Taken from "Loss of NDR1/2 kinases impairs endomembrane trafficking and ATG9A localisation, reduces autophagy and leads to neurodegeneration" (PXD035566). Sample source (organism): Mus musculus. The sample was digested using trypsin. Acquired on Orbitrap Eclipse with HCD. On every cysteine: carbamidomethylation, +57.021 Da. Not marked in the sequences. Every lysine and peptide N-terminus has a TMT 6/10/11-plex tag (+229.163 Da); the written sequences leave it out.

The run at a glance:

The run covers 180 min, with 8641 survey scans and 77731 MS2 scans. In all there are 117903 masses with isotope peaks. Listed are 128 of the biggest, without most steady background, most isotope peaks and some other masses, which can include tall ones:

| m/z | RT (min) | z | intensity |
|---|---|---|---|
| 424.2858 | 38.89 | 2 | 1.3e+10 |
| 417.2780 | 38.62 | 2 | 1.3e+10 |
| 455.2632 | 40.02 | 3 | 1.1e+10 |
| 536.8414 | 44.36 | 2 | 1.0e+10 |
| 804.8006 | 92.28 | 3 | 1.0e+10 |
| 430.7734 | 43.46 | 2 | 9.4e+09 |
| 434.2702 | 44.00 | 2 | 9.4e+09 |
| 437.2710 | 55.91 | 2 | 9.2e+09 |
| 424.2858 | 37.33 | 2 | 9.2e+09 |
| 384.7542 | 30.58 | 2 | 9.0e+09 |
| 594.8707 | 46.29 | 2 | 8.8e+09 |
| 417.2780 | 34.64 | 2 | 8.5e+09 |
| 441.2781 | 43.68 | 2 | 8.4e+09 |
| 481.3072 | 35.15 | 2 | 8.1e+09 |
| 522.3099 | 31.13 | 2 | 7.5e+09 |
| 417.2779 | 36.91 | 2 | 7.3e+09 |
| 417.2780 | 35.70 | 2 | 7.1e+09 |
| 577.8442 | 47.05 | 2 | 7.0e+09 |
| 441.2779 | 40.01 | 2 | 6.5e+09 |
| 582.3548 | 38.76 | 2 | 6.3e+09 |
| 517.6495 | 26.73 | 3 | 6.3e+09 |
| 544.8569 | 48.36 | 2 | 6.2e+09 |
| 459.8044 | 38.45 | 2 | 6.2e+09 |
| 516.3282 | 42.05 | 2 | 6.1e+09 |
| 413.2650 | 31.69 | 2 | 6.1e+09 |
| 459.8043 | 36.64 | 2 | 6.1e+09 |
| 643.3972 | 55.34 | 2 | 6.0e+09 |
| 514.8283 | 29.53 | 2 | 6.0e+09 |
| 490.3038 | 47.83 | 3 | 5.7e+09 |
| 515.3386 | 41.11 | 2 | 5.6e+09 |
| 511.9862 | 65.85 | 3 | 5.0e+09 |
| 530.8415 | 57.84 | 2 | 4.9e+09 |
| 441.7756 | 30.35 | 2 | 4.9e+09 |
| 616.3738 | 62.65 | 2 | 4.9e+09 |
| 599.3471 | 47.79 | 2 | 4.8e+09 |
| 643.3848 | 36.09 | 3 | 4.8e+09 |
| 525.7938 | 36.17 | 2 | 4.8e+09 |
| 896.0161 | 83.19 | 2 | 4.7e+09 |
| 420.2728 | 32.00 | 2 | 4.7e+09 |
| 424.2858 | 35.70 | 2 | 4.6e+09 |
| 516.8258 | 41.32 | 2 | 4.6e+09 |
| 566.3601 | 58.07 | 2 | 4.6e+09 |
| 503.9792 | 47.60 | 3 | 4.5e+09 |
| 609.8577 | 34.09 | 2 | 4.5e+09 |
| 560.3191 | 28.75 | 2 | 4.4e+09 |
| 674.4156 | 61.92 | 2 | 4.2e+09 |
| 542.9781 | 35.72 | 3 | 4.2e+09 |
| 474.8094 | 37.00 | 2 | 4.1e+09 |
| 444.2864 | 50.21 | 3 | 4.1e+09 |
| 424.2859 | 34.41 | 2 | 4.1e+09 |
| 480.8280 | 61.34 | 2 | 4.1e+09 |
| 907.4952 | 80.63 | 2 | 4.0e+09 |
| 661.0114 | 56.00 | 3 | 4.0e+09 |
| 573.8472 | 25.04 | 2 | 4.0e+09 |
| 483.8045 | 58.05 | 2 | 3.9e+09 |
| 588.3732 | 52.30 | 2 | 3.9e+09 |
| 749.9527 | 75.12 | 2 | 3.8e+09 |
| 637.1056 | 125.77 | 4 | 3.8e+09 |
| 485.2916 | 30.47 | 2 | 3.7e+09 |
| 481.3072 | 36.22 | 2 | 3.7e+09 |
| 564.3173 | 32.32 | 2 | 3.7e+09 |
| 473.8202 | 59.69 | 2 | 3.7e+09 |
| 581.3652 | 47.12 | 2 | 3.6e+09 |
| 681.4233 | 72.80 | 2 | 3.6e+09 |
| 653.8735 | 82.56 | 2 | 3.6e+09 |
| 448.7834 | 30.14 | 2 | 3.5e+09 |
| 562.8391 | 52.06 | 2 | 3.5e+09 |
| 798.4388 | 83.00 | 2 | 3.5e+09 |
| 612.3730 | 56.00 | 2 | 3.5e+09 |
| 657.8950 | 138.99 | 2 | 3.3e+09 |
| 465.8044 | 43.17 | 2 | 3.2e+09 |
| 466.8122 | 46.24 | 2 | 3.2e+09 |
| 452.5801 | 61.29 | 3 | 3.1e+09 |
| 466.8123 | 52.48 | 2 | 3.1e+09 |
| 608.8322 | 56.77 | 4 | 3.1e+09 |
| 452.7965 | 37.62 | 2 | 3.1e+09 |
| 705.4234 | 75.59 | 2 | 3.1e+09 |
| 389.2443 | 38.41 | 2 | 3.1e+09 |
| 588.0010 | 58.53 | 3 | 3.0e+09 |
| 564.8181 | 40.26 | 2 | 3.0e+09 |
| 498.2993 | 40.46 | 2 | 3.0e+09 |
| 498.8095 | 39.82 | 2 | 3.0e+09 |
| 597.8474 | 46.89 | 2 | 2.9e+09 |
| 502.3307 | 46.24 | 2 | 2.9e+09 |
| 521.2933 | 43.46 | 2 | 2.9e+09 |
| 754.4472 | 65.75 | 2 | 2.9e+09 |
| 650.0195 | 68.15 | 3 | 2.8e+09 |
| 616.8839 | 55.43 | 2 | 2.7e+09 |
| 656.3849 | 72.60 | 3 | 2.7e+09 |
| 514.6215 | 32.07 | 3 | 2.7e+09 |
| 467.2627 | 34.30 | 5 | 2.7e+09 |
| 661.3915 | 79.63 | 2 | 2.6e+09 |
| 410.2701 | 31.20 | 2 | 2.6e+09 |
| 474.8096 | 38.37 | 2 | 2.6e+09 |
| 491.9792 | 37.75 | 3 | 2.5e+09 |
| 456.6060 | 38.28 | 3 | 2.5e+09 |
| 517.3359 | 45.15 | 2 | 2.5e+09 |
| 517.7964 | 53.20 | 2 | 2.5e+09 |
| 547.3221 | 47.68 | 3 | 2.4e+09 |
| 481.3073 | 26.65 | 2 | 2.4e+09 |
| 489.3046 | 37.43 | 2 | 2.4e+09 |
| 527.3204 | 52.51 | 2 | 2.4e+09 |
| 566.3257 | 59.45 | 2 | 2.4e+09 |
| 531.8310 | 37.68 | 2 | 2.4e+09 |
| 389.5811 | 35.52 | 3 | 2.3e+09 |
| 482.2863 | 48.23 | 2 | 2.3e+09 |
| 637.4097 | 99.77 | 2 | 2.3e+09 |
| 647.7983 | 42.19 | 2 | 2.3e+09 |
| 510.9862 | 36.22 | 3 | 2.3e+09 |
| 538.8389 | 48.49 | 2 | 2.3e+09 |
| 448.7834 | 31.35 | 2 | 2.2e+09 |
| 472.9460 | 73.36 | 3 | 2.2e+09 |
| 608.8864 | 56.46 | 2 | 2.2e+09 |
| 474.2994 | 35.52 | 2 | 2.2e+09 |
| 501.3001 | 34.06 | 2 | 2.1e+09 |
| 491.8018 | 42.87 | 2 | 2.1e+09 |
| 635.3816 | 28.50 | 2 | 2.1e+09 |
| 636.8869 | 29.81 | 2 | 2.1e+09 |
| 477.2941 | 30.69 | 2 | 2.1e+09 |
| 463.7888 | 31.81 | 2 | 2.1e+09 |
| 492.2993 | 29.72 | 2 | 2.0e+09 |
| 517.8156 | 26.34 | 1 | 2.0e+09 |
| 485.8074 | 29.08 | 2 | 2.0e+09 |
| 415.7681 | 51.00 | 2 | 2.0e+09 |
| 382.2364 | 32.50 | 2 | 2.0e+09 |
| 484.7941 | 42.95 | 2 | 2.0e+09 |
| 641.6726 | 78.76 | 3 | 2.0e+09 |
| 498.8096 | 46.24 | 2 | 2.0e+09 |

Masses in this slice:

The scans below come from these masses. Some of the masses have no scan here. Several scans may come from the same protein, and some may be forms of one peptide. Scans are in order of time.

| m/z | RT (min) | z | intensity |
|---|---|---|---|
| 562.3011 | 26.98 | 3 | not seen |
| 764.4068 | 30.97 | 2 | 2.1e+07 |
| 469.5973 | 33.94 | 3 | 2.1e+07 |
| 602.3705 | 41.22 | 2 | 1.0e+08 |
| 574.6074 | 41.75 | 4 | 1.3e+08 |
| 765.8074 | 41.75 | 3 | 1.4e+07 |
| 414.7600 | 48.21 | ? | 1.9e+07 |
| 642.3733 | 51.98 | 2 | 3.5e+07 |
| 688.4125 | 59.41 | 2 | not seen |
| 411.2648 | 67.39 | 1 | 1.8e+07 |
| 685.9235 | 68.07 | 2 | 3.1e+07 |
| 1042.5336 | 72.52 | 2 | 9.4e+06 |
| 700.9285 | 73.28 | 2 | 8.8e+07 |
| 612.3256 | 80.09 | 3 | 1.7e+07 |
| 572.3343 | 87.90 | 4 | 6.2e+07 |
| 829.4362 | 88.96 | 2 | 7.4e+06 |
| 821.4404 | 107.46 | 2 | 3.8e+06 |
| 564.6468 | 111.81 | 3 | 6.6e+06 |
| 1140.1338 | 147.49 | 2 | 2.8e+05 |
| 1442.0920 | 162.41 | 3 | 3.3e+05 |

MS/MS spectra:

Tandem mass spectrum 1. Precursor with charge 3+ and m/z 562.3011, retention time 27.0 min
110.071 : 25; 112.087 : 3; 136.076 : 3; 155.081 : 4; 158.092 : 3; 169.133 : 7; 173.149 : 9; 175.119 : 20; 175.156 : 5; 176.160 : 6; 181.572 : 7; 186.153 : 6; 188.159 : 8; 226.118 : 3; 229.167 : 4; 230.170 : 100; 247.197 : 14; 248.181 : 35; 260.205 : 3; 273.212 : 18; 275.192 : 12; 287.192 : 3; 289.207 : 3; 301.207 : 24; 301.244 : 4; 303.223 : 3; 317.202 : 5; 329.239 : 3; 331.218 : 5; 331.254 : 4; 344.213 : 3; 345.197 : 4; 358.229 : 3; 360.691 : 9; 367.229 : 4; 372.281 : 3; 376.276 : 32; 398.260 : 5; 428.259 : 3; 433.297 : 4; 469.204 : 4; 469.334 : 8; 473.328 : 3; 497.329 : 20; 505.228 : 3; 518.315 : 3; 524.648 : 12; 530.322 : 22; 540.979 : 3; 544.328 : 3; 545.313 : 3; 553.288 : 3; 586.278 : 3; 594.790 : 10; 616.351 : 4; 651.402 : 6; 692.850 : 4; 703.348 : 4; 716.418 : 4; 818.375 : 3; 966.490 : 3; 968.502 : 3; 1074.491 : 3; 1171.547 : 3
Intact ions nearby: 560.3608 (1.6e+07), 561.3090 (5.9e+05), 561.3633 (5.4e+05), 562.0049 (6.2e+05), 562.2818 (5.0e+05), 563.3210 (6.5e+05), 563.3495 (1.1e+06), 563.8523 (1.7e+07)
Ions assigned:
mz,ion
175.119,y1
331.218,y2
360.691,y6++
594.790,y11++
692.850,y13++
301.207,b1
398.260,b2
497.329,b3
651.402,b5
158.092,y1-NH3
703.348,y6-NH3
818.375,y7-NH3
1074.491,y10-NH3
1171.547,y11-NH3
586.278,y11-NH3++
273.212,a1
469.334,a3
226.118,int. PGA
469.204,int. PGAQN[+0.9840]
112.087,imm R-NH3
230.170,cleaved tag
Leading candidate: APVPGAQN[+0.9840]SSQSRR, strong
Protein: Stomatin-like protein 2, mitochondrial (Stoml2, Q99JB2)

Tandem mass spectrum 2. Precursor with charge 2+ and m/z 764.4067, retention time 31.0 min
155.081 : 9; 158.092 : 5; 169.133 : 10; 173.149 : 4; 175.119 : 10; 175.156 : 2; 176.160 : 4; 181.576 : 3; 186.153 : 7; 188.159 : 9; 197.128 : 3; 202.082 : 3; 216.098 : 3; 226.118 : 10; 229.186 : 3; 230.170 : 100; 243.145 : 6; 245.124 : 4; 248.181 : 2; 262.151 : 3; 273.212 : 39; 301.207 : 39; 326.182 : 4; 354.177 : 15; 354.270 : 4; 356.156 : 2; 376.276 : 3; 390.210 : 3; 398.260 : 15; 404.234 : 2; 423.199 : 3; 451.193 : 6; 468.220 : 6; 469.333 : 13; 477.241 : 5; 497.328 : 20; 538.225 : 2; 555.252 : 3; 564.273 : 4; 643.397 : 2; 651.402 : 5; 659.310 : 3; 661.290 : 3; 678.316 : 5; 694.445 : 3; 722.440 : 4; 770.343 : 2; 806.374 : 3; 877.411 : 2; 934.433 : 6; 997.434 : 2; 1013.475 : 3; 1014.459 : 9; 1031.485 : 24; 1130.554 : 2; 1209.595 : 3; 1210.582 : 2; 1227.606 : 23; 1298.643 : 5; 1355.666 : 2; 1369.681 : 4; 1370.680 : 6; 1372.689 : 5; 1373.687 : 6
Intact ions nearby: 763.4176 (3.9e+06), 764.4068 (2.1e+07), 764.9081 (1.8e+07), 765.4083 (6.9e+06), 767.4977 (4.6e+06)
Compared with scan 1, this peptide measures about 157.08 Da lighter. Shared peaks include that scan's b1, b2, b3, b5 and y1.
Ions assigned:
mz,ion
175.119,y1
262.151,y2
390.210,y3
477.241,y4
564.273,y5
678.316,y6
806.374,y7
877.411,y8
934.433,y9
1031.485,y10
1130.554,y11
1227.606,y12
301.207,b1
398.260,b2
497.328,b3
651.402,b5
722.440,b6
158.092,y1-NH3
245.124,y2-NH3
661.290,y6-NH3
1013.475,y10-H2O
1014.459,y10-NH3
1209.595,y12-H2O
1210.582,y12-NH3
273.212,a1
469.333,a3
694.445,a6
155.081,int. PG
169.133,int. PV-CO
197.128,int. PV
202.082,int. NS
216.098,int. SQ
226.118,int. PGA
354.177,int. PGAQ
468.220,int. PGAQN
555.252,int. PGAQNS
230.170,cleaved tag
Leading candidate: APVPGAQNSSQSR, very strong
Protein: Stomatin-like protein 2, mitochondrial (Stoml2, Q99JB2)

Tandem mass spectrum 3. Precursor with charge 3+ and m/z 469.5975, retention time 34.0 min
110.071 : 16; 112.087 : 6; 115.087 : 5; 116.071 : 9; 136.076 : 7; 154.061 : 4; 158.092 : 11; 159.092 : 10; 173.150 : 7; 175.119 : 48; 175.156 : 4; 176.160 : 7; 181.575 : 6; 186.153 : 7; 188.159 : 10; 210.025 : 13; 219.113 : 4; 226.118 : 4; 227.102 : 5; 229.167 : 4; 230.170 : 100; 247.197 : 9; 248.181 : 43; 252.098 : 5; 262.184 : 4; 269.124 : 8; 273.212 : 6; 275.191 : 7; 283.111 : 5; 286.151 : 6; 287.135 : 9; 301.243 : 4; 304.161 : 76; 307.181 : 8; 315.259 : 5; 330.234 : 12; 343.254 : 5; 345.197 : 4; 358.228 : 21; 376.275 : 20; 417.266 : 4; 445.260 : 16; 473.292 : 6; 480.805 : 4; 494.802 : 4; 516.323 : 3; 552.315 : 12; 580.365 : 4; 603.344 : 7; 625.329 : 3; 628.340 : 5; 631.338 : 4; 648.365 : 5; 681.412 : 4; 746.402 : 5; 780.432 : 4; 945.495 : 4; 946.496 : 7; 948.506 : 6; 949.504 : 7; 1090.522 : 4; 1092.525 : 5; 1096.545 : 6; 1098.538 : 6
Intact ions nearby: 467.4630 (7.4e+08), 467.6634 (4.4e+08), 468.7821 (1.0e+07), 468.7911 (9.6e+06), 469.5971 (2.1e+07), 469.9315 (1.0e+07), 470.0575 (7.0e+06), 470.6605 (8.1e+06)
Ions assigned:
mz,ion
175.119,y1
304.161,y2
358.228,b1
445.260,b2
631.338,b3
494.802,b4++
552.315,b5++
158.092,y1-NH3
286.151,y2-H2O
287.135,y2-NH3
945.495,y5-NH3
330.234,a1
417.266,a2
603.344,a3
746.402,int. SWKD
112.087,imm R-NH3
159.092,imm W
230.170,cleaved tag
Leading candidate: QSWKDER, very strong
Protein: Gamma-aminobutyric acid receptor subunit alpha-1 (Gabra1, P62812) (or a close relative)

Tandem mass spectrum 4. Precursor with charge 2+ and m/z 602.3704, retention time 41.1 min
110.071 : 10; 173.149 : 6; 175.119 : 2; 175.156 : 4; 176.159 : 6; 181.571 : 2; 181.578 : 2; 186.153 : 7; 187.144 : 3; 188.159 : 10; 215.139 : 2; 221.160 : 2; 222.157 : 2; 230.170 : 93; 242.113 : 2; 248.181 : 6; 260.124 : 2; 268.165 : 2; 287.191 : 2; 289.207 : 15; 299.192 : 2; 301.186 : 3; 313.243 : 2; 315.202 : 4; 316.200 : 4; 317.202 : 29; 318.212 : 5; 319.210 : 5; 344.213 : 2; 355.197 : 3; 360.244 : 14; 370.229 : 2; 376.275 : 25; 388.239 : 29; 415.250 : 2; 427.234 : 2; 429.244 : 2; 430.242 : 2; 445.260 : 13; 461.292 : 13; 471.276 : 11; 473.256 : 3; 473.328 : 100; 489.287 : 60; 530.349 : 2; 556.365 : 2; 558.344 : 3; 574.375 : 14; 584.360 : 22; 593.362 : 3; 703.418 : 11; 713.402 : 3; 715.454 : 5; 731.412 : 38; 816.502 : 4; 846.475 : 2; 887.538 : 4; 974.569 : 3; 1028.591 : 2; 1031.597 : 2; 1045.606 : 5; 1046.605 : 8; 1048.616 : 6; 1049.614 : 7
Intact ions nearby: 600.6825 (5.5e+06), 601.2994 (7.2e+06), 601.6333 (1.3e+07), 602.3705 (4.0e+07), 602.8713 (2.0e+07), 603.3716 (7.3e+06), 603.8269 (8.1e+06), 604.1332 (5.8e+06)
Ions assigned:
mz,ion
376.275,y1
473.328,y2
715.454,y4
816.502,y5
887.538,y6
317.202,b1
388.239,b2
489.287,b3
731.412,b5
370.229,b2-H2O
471.276,b3-H2O
584.360,b4-H2O
713.402,b5-H2O
289.207,a1
360.244,a2
461.292,a3
703.418,a5
593.362,parent-H2O++
187.144,int. TI-CO
215.139,int. TI
230.170,cleaved tag
Leading candidate: SATIEPK, very strong
Protein: Gamma-aminobutyric acid receptor subunit alpha-1 (Gabra1, P62812)

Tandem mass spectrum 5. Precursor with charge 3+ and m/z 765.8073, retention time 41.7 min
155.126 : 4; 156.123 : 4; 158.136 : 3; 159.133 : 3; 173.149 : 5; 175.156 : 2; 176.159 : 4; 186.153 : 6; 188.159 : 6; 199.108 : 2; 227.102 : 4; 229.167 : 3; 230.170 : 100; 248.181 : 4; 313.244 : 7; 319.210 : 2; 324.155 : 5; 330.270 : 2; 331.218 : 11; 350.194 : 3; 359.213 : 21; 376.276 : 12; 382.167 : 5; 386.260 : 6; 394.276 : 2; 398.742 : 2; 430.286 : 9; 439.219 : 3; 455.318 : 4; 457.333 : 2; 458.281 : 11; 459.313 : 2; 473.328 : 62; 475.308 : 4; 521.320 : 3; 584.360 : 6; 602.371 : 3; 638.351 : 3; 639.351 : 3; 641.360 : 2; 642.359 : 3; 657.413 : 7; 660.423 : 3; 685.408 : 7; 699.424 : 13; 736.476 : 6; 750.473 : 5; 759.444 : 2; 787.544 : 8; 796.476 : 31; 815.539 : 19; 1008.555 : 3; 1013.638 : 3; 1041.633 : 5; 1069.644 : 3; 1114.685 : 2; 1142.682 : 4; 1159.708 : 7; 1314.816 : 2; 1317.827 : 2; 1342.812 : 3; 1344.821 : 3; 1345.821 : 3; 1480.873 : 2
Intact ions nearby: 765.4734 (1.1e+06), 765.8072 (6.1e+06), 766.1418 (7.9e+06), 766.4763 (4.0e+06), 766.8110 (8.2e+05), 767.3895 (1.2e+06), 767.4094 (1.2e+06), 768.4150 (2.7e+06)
Ions assigned:
mz,ion
376.276,y1
473.328,y2
602.371,y3
699.424,y4
796.476,y5
398.742,y5++
1480.873,y9
359.213,b1
458.281,b2
815.539,b3
1041.633,b5
521.320,b5++
1142.682,b6
750.473,b7++
455.318,y2-H2O
584.360,y3-H2O
331.218,a1
430.286,a2
787.544,a3
1013.638,a5
1114.685,a6
199.108,int. PE-CO
227.102,int. PE
324.155,int. PPE
457.333,int. VK
459.313,int. TK
685.408,int. KPET
230.170,cleaved tag
Leading candidate: EVKPETKPPEPK, very strong
Protein: Gamma-aminobutyric acid receptor subunit alpha-1 (Gabra1, P62812)

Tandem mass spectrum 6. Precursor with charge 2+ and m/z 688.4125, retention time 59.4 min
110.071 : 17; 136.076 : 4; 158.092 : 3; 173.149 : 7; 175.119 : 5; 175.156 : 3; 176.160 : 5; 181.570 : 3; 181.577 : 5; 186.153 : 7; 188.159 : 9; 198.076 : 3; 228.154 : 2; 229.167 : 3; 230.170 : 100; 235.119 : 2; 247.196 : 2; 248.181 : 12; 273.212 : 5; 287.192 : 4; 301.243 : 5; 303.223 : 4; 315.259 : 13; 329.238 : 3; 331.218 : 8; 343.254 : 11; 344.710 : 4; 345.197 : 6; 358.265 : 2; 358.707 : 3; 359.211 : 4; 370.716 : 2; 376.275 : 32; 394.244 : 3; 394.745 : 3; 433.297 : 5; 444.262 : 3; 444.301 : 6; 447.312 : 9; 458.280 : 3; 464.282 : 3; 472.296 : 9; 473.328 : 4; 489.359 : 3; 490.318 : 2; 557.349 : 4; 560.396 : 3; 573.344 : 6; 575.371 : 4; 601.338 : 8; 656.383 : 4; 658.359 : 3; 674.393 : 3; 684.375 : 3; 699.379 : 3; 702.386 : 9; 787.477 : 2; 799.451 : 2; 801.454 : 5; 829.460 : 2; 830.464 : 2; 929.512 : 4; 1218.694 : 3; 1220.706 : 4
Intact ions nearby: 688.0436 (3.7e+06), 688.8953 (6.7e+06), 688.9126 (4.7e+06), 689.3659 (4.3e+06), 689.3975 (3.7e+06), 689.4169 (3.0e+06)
Ions assigned:
mz,ion
376.275,y1
447.312,y2
575.371,y3
343.254,b1
472.296,b2
601.338,b3
702.386,b4
801.454,b5
929.512,b6
358.265,y1-H2O
684.375,b4-H2O
315.259,a1
444.301,a2
573.344,a3
674.393,a4
230.170,cleaved tag
Leading candidate: LEETVQAK, very strong
Protein: Coronin-1A (Coro1a, O89053)

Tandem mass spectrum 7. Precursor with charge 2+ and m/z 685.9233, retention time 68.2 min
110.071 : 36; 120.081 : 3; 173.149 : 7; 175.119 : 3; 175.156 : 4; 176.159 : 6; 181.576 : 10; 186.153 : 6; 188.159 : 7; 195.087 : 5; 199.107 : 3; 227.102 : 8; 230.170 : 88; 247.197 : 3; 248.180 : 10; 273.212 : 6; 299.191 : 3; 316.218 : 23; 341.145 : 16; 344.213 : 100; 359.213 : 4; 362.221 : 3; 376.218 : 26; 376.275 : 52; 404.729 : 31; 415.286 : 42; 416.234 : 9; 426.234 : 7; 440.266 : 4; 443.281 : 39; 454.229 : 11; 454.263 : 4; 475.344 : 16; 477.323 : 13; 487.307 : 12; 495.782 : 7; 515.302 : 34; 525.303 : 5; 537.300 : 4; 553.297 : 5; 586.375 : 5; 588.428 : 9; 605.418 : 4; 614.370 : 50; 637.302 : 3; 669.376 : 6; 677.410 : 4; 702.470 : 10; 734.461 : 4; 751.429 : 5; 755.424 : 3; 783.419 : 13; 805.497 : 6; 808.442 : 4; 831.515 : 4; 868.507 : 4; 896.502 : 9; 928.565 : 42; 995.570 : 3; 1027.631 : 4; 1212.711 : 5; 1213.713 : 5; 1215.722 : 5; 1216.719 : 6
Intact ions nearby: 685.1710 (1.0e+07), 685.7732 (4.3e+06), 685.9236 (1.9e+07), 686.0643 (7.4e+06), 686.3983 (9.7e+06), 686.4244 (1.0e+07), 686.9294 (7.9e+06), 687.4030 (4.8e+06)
Ions assigned:
mz,ion
376.275,y1
475.344,y2
588.428,y3
702.470,y4
831.515,y5
928.565,y6
1027.631,y7
344.213,b1
443.281,b2
669.376,b4
783.419,b5
896.502,b6
995.570,b7
316.218,a1
415.286,a2
755.424,a5
868.507,a6
677.410,parent-NH3++
199.107,int. PE-CO
227.102,int. PE
341.145,int. PEN
454.229,int. PENL
553.297,int. PENLV
230.170,cleaved tag
Leading candidate: NVPENLVK, very strong
Protein: Aminoacyl tRNA synthase complex-interacting multifunctional protein 2 (Aimp2, Q8R010)

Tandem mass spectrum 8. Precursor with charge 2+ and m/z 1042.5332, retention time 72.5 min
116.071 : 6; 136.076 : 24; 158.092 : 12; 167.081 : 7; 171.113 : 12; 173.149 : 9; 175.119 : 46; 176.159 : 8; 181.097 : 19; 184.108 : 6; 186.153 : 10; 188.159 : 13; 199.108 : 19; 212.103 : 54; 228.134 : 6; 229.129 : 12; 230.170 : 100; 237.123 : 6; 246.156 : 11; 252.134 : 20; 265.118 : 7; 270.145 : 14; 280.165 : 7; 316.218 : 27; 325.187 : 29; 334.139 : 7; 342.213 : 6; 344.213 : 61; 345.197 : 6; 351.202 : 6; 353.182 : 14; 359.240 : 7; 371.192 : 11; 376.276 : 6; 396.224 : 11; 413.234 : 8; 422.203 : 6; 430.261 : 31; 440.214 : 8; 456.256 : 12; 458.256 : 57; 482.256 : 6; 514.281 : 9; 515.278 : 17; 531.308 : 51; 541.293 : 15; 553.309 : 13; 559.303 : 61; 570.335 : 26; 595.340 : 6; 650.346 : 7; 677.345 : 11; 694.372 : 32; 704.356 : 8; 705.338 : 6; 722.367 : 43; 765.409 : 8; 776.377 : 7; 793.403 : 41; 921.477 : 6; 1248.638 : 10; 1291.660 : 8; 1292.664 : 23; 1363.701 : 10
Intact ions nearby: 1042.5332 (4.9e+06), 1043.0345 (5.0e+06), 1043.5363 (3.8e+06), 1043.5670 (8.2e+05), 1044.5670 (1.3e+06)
Ions assigned:
mz,ion
175.119,y1
246.156,y2
359.240,y3
570.335,y5
921.477,y8
1291.660,y12
344.213,b1
458.256,b2
559.303,b3
722.367,b4
793.403,b5
158.092,y1-NH3
229.129,y2-NH3
342.213,y3-NH3
456.256,y4-NH3
553.309,y5-NH3
541.293,b3-H2O
704.356,b4-H2O
705.338,b4-NH3
776.377,b5-NH3
316.218,a1
430.261,a2
531.308,a3
694.372,a4
765.409,a5
171.113,int. PT-CO
181.097,int. PT-H2O
184.108,int. PN-CO
199.108,int. PT
212.103,int. PN
228.134,int. NL
237.123,int. TY-CO
252.134,int. APT-H2O
265.118,int. TY
270.145,int. APT
325.187,int. PNL
371.192,int. PTAT
396.224,int. PNLA
136.076,imm Y
230.170,cleaved tag
Leading candidate: NNTYAPTATSYTPNLAR, very strong
Protein: Gamma-aminobutyric acid receptor subunit alpha-1 (Gabra1, P62812)

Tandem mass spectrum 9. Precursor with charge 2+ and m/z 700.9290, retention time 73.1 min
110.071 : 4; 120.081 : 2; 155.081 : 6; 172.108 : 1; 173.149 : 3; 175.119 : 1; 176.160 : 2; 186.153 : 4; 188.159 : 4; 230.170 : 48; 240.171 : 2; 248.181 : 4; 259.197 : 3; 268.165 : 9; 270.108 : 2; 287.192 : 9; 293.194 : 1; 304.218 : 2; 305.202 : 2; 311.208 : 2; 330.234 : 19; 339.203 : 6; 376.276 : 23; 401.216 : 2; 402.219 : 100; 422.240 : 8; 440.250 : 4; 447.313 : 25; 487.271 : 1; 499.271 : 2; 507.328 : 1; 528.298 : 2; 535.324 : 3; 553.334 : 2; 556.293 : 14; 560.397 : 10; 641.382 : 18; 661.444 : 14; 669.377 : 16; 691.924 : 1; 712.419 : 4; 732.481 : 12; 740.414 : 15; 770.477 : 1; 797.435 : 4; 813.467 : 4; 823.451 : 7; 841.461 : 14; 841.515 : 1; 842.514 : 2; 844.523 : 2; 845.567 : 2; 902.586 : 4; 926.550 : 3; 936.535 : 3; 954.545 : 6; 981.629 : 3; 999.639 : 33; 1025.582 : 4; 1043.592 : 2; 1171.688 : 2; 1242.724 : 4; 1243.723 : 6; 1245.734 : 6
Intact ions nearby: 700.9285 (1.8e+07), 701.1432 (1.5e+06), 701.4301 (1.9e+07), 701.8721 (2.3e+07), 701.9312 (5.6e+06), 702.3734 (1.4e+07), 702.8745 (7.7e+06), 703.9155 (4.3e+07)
Ions assigned:
mz,ion
376.276,y1
447.313,y2
560.397,y3
661.444,y4
732.481,y5
845.567,y6
902.586,y7
999.639,y8
287.192,b1
402.219,b2
499.271,b3
556.293,b4
669.377,b5
740.414,b6
841.461,b7
954.545,b8
1025.582,b9
981.629,y8-H2O
823.451,b7-H2O
936.535,b8-H2O
259.197,a1
528.298,a4
641.382,a5
712.419,a6
813.467,a7
926.550,a8
691.924,parent-H2O++
155.081,int. PG
268.165,int. PGL
270.108,int. DPG
339.203,int. PGLA
440.250,int. PGLAT
553.334,int. PGLATI
230.170,cleaved tag
Leading candidate: GDPGLATIAK, very strong
Protein: Gamma-aminobutyric acid receptor subunit alpha-1 (Gabra1, P62812)

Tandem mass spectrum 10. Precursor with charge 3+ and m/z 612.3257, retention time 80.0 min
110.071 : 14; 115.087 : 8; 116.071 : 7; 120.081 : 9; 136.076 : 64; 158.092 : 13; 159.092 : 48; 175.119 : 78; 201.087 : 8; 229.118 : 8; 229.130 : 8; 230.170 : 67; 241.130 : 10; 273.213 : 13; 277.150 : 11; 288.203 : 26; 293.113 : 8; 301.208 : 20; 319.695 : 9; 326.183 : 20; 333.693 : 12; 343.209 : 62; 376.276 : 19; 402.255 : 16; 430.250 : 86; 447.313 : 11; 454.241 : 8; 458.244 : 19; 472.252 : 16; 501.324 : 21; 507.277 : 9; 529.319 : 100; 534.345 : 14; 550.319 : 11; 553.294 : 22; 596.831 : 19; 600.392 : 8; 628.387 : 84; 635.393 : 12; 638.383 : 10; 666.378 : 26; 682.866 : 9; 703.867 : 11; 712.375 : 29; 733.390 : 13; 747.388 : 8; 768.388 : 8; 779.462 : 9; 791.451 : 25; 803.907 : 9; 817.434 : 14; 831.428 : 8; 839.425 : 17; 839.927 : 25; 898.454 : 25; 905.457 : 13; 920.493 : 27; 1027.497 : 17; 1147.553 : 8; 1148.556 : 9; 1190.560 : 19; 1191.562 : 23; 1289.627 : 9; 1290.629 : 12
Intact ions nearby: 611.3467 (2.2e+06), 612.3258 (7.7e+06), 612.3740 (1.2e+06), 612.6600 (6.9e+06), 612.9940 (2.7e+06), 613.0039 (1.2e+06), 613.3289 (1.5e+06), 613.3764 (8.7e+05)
Ions assigned:
mz,ion
175.119,y1
343.209,y3
472.252,y4
458.244,y7++
301.208,b1
430.250,b2
529.319,b3
628.387,b4
791.451,b5
920.493,b6
158.092,y1-NH3
229.130,y2-NH3
326.183,y3-NH3
454.241,y4-H2O
712.375,y6-NH3
898.454,y7-NH3
1027.497,y8-NH3
1190.560,y9-NH3
1289.627,y10-NH3
273.213,a1
402.255,a2
501.324,a3
600.392,a4
229.118,int. EV
293.113,int. YE
136.076,imm Y
159.092,imm W
230.170,cleaved tag
1191.562,y9-NH3 isotope
1290.629,y10-NH3 isotope
Leading candidate: AEVVYEWTREPAR, very strong
Protein: Gamma-aminobutyric acid receptor subunit alpha-1 (Gabra1, P62812)
Looks chimeric with: EHGLIFM[+15.9949]ETSAK, charge 3, m/z 613.00; its peaks: y1 376.276, y2 447.313, y3 534.345, b3 553.294, y4 635.393, b4 666.378, b5 779.462

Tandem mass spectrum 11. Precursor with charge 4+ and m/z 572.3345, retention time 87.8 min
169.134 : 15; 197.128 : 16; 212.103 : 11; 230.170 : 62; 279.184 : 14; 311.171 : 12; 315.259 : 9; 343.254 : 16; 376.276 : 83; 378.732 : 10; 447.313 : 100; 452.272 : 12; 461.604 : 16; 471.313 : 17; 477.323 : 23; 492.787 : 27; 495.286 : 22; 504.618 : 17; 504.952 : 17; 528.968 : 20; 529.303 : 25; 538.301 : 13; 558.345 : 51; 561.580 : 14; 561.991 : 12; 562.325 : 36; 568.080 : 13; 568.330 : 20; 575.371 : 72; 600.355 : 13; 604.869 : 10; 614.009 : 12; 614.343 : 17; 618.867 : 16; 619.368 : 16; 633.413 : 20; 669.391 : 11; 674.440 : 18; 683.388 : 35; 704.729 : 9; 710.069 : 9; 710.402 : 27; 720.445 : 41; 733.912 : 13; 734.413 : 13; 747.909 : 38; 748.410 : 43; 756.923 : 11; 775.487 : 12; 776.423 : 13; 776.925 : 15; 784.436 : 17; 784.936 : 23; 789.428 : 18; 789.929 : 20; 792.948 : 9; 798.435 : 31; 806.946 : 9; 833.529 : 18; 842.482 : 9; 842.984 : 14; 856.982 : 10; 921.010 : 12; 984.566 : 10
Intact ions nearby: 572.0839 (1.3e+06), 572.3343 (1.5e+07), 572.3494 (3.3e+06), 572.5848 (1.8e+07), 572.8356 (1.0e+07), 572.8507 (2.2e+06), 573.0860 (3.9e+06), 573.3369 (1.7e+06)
Compared with scan 6, this peptide measures about 910.50 Da heavier. Recurring here: that scan's b1, y1, y2 and y3.
Ions assigned:
mz,ion
376.276,y1
447.313,y2
575.371,y3
674.440,y4
775.487,y5
343.254,b1
471.313,b2
600.355,b3
378.732,b4++
984.566,b6
492.787,b6++
461.604,b9+++
504.618,b10+++
806.946,b11++
538.301,b11+++
614.009,b13+++
558.345,y3-NH3
562.325,b7-NH3++
618.867,b8-NH3++
683.388,b9-NH3++
747.909,b10-NH3++
798.435,b11-NH3++
315.259,a1
568.080,parent-NH3++++
230.170,cleaved tag
504.952,b10+++ isotope
568.330,parent-NH3++++ isotope
614.343,b13+++ isotope
619.368,b8-NH3++ isotope
748.410,b10-NH3++ isotope
Leading candidate: LQERLDRLEETVQAK, very strong
Protein: Coronin-1A (Coro1a, O89053)

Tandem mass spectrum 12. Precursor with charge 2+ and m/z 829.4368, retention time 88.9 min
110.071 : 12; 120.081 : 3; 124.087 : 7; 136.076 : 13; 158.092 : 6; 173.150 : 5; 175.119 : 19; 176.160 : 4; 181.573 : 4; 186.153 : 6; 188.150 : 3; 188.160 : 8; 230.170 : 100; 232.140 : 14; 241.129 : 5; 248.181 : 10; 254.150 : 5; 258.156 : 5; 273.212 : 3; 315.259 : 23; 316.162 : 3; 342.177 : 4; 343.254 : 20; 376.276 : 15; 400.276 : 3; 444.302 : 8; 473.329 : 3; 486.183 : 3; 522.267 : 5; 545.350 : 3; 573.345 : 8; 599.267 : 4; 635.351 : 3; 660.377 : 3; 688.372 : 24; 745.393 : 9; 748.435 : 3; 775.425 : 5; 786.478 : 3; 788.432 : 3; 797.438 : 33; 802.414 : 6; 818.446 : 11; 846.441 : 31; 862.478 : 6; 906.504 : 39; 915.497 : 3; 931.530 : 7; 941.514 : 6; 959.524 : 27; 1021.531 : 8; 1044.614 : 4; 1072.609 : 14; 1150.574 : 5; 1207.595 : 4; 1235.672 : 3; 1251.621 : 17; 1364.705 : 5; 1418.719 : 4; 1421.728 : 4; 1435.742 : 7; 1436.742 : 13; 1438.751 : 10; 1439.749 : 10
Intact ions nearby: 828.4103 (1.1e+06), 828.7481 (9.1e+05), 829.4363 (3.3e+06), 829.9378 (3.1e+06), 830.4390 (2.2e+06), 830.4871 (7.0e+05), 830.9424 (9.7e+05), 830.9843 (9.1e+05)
Ions assigned:
mz,ion
175.119,y1
343.254,b1
444.302,b2
573.345,b3
688.372,b4
745.393,b5
846.441,b6
959.524,b7
1072.609,b8
1235.672,b9
158.092,y1-NH3
258.156,y2-CH4SO
522.267,y4-CH4SO
635.351,y5-CH4SO
748.435,y6-CH4SO
906.504,y8-CH4SO
1021.531,y9-CH4SO
1150.574,y10-CH4SO
1251.621,y11-CH4SO
941.514,b7-H2O
315.259,a1
545.350,a3
660.377,a4
818.446,a6
931.530,a7
1044.614,a8
797.438,parent-CH4SO++
136.076,imm Y
230.170,cleaved tag
Leading candidate: ITEDGTLLYTM[+15.9949]R, very strong
Protein: Gamma-aminobutyric acid receptor subunit alpha-1 (Gabra1, P62812)

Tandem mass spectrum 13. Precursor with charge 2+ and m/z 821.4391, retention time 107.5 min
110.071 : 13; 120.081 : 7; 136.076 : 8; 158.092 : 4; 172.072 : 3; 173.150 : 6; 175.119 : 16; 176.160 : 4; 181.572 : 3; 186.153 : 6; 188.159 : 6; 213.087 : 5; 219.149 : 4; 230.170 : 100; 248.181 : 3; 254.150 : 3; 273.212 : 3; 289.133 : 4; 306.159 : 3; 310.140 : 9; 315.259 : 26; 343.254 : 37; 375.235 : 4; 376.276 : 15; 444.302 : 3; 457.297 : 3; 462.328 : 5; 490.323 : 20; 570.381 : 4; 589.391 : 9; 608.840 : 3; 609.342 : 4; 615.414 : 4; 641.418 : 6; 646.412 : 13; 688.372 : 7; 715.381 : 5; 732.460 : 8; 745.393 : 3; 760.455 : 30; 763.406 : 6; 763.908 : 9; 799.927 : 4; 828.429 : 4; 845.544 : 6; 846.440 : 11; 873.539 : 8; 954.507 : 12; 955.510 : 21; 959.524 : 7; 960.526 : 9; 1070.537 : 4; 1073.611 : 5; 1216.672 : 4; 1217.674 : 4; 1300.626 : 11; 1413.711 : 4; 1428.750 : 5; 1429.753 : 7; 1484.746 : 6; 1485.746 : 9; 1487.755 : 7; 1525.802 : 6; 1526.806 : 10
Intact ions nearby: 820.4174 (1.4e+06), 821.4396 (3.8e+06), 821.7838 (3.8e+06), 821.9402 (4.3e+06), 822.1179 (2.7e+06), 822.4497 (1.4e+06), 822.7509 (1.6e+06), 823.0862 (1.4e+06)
Against scan 12, the neutral mass is about 16.00 Da lighter. Shared peaks include scan 12's b1, b2, b4, b5, b6, b7 and y1.
Ions assigned:
mz,ion
175.119,y1
306.159,y2
954.507,y8
343.254,b1
444.302,b2
688.372,b4
745.393,b5
846.440,b6
959.524,b7
158.092,y1-NH3
289.133,y2-NH3
828.429,b6-H2O
315.259,a1
136.076,imm Y
230.170,cleaved tag
Leading candidate: ITEDGTLLYTMR, very strong
Protein: Gamma-aminobutyric acid receptor subunit alpha-1 (Gabra1, P62812)

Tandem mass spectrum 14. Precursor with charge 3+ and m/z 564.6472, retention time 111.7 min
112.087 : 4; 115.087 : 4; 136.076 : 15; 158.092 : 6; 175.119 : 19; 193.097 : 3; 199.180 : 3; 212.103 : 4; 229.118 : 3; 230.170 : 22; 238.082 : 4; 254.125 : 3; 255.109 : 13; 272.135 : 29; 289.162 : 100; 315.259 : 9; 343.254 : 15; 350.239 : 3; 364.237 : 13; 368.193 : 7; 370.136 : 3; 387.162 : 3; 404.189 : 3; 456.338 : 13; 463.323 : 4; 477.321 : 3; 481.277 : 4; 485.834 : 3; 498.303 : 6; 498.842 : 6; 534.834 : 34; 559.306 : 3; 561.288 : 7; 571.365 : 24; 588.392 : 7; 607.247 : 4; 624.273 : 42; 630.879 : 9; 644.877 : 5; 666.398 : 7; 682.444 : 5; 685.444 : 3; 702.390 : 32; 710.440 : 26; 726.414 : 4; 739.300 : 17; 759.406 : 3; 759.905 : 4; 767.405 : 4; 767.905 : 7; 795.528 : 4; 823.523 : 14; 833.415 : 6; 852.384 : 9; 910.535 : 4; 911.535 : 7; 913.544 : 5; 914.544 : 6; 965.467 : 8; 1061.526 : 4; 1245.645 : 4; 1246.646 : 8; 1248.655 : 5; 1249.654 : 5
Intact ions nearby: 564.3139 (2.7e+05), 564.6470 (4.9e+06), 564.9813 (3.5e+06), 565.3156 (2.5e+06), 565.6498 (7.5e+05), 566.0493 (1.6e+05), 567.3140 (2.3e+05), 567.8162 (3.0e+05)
Ions assigned:
mz,ion
175.119,y1
289.162,y2
404.189,y3
624.273,y5
739.300,y6
852.384,y7
965.467,y8
561.288,y9++
343.254,b1
456.338,b2
571.365,b3
364.237,b4++
477.321,b6++
534.834,b7++
644.877,b9++
702.390,b10++
759.406,b11++
158.092,y1-NH3
272.135,y2-NH3
387.162,y3-NH3
607.247,y5-NH3
710.440,b4-NH3
823.523,b5-NH3
315.259,a1
229.118,int. LD
498.303,int. LDRL
112.087,imm R-NH3
136.076,imm Y
230.170,cleaved tag
759.905,b11++ isotope
Leading candidate: ILDRLLDGYDNR, very strong
Protein: Gamma-aminobutyric acid receptor subunit alpha-1 (Gabra1, P62812) (or a close relative)

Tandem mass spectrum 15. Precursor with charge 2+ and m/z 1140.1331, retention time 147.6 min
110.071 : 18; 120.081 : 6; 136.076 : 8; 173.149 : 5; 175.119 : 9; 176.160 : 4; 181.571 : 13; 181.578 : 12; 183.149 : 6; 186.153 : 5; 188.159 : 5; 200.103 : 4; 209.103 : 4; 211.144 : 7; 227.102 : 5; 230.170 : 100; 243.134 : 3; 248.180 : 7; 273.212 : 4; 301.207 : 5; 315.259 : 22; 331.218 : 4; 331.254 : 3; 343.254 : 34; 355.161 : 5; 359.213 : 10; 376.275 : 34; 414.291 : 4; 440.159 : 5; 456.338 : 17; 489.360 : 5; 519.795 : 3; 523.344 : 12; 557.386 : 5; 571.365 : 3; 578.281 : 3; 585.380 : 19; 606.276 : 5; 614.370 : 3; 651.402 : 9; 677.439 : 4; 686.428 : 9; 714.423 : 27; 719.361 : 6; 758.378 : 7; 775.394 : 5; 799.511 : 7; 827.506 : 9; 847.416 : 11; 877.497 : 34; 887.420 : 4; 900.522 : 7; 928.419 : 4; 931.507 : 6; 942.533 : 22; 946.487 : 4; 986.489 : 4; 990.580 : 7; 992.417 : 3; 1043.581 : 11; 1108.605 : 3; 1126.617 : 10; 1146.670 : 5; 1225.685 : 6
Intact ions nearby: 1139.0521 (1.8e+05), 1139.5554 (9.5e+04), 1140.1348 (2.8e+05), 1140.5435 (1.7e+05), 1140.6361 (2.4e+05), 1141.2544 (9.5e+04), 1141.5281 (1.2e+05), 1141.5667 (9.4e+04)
Ions assigned:
mz,ion
376.275,y1
523.344,y2
651.402,y3
877.497,y5
990.580,y6
343.254,b1
456.338,b2
585.380,b3
714.423,b4
827.506,b5
942.533,b6
1043.581,b7
1126.617,b8-CH4SO
1225.685,b9-CH4SO
315.259,a1
557.386,a3
686.428,a4
799.511,a5
183.149,int. LP-CO
211.144,int. LP
227.102,int. PE
243.134,int. LE
355.161,int. PEQ
120.081,imm F
230.170,cleaved tag
Leading candidate: ILEEIDTM[+15.9949]VLPEQFK, very strong
Protein: BAG family molecular chaperone regulator 1 (Bag1, Q60739)

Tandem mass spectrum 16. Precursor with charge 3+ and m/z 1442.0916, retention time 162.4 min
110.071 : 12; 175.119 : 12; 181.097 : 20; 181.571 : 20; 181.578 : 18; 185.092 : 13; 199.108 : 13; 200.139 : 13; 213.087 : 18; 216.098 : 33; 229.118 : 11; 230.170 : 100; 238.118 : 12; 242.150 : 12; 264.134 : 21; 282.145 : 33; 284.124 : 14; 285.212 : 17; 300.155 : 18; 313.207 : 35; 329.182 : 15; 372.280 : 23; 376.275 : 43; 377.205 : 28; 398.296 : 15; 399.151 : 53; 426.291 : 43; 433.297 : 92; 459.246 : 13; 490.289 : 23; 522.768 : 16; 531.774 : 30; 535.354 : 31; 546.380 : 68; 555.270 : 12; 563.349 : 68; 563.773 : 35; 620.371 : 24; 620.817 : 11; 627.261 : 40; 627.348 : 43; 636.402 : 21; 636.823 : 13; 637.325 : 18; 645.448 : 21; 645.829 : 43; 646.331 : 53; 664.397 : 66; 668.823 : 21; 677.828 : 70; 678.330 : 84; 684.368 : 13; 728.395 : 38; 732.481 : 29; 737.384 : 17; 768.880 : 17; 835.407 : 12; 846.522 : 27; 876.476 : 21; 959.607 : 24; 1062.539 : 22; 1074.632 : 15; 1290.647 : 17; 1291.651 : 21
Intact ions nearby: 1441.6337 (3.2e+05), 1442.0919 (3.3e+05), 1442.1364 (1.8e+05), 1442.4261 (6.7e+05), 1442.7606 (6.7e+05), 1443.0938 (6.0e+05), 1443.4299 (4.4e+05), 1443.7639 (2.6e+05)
Ions assigned:
mz,ion
376.275,y1
433.297,y2
546.380,y3
645.448,y4
732.481,y5
846.522,y6
959.607,y7
1074.632,y8
377.205,b1
490.289,b2
627.348,b3
728.395,b4
563.773,b8++
677.828,b10++
426.291,b2-CH4SO
563.349,b3-CH4SO
664.397,b4-CH4SO
876.476,b6-CH4SO
1062.539,b8-CH4SO
1290.647,b10-CH4SO
668.823,b10-H2O++
768.880,b12-H2O++
284.124,int. PDA
300.155,int. ADL
329.182,int. TNI
399.151,int. PDAD
627.261,int. PDADLD
110.071,imm H
230.170,cleaved tag
678.330,b10++ isotope
1291.651,b10-CH4SO isotope
Leading candidate: M[+15.9949]IHTPDADLDVTNILQADEPTTLATNTLDLNSVLGK, strong
Protein: Aminoacyl tRNA synthase complex-interacting multifunctional protein 2 (Aimp2, Q8R010)

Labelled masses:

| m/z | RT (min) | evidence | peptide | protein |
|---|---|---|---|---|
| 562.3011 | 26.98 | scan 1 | APVPGAQN[+0.9840]SSQSRR | Stoml2 |
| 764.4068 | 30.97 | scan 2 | APVPGAQNSSQSR | Stoml2 |
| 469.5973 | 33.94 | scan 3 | QSWKDER | Gabra1 (or a close relative) |
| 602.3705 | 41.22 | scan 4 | SATIEPK | Gabra1 |
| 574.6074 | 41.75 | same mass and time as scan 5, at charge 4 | EVKPETKPPEPK | Gabra1 |
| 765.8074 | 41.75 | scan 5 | EVKPETKPPEPK | Gabra1 |
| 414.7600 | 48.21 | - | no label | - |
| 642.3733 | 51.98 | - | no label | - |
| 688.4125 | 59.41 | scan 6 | LEETVQAK | Coro1a |
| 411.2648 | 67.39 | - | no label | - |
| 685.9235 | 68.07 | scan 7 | NVPENLVK | Aimp2 |
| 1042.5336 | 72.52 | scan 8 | NNTYAPTATSYTPNLAR | Gabra1 |
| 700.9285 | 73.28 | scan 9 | GDPGLATIAK | Gabra1 |
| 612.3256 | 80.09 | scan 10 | AEVVYEWTREPAR | Gabra1 |
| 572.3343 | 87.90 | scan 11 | LQERLDRLEETVQAK | Coro1a |
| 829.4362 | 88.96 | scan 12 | ITEDGTLLYTM[+15.9949]R | Gabra1 |
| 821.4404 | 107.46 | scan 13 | ITEDGTLLYTMR | Gabra1 |
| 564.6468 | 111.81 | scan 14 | ILDRLLDGYDNR | Gabra1 (or a close relative) |
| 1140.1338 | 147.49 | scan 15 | ILEEIDTM[+15.9949]VLPEQFK | Bag1 |
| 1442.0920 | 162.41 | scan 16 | M[+15.9949]IHTPDADLDVTNILQADEPTTLATNTLDLNSVLGK | Aimp2 |

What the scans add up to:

- Scans 1 and 2: 2 peptides of Stomatin-like protein 2, mitochondrial (Stoml2, Q99JB2). These scans cover residues 322-335 of its 353 residues.
- Scans 3, 4, 5, 8, 9, 10, 12, 13 and 14: 8 peptides of Gamma-aminobutyric acid receptor subunit alpha-1 (Gabra1, P62812). These scans cover residues 44-55, 94-100, 147-158, 191-203 and 364-409 of its 455 residues. 2 of the peptides could also come from a close relative.
- Scans 6 and 11: 2 peptides of Coronin-1A (Coro1a, O89053). These scans cover residues 447-461 of its 461 residues.
- Scans 7 and 16: 2 peptides of Aminoacyl tRNA synthase complex-interacting multifunctional protein 2 (Aimp2, Q8R010). These scans cover residues 79-114 and 160-167 of its 320 residues.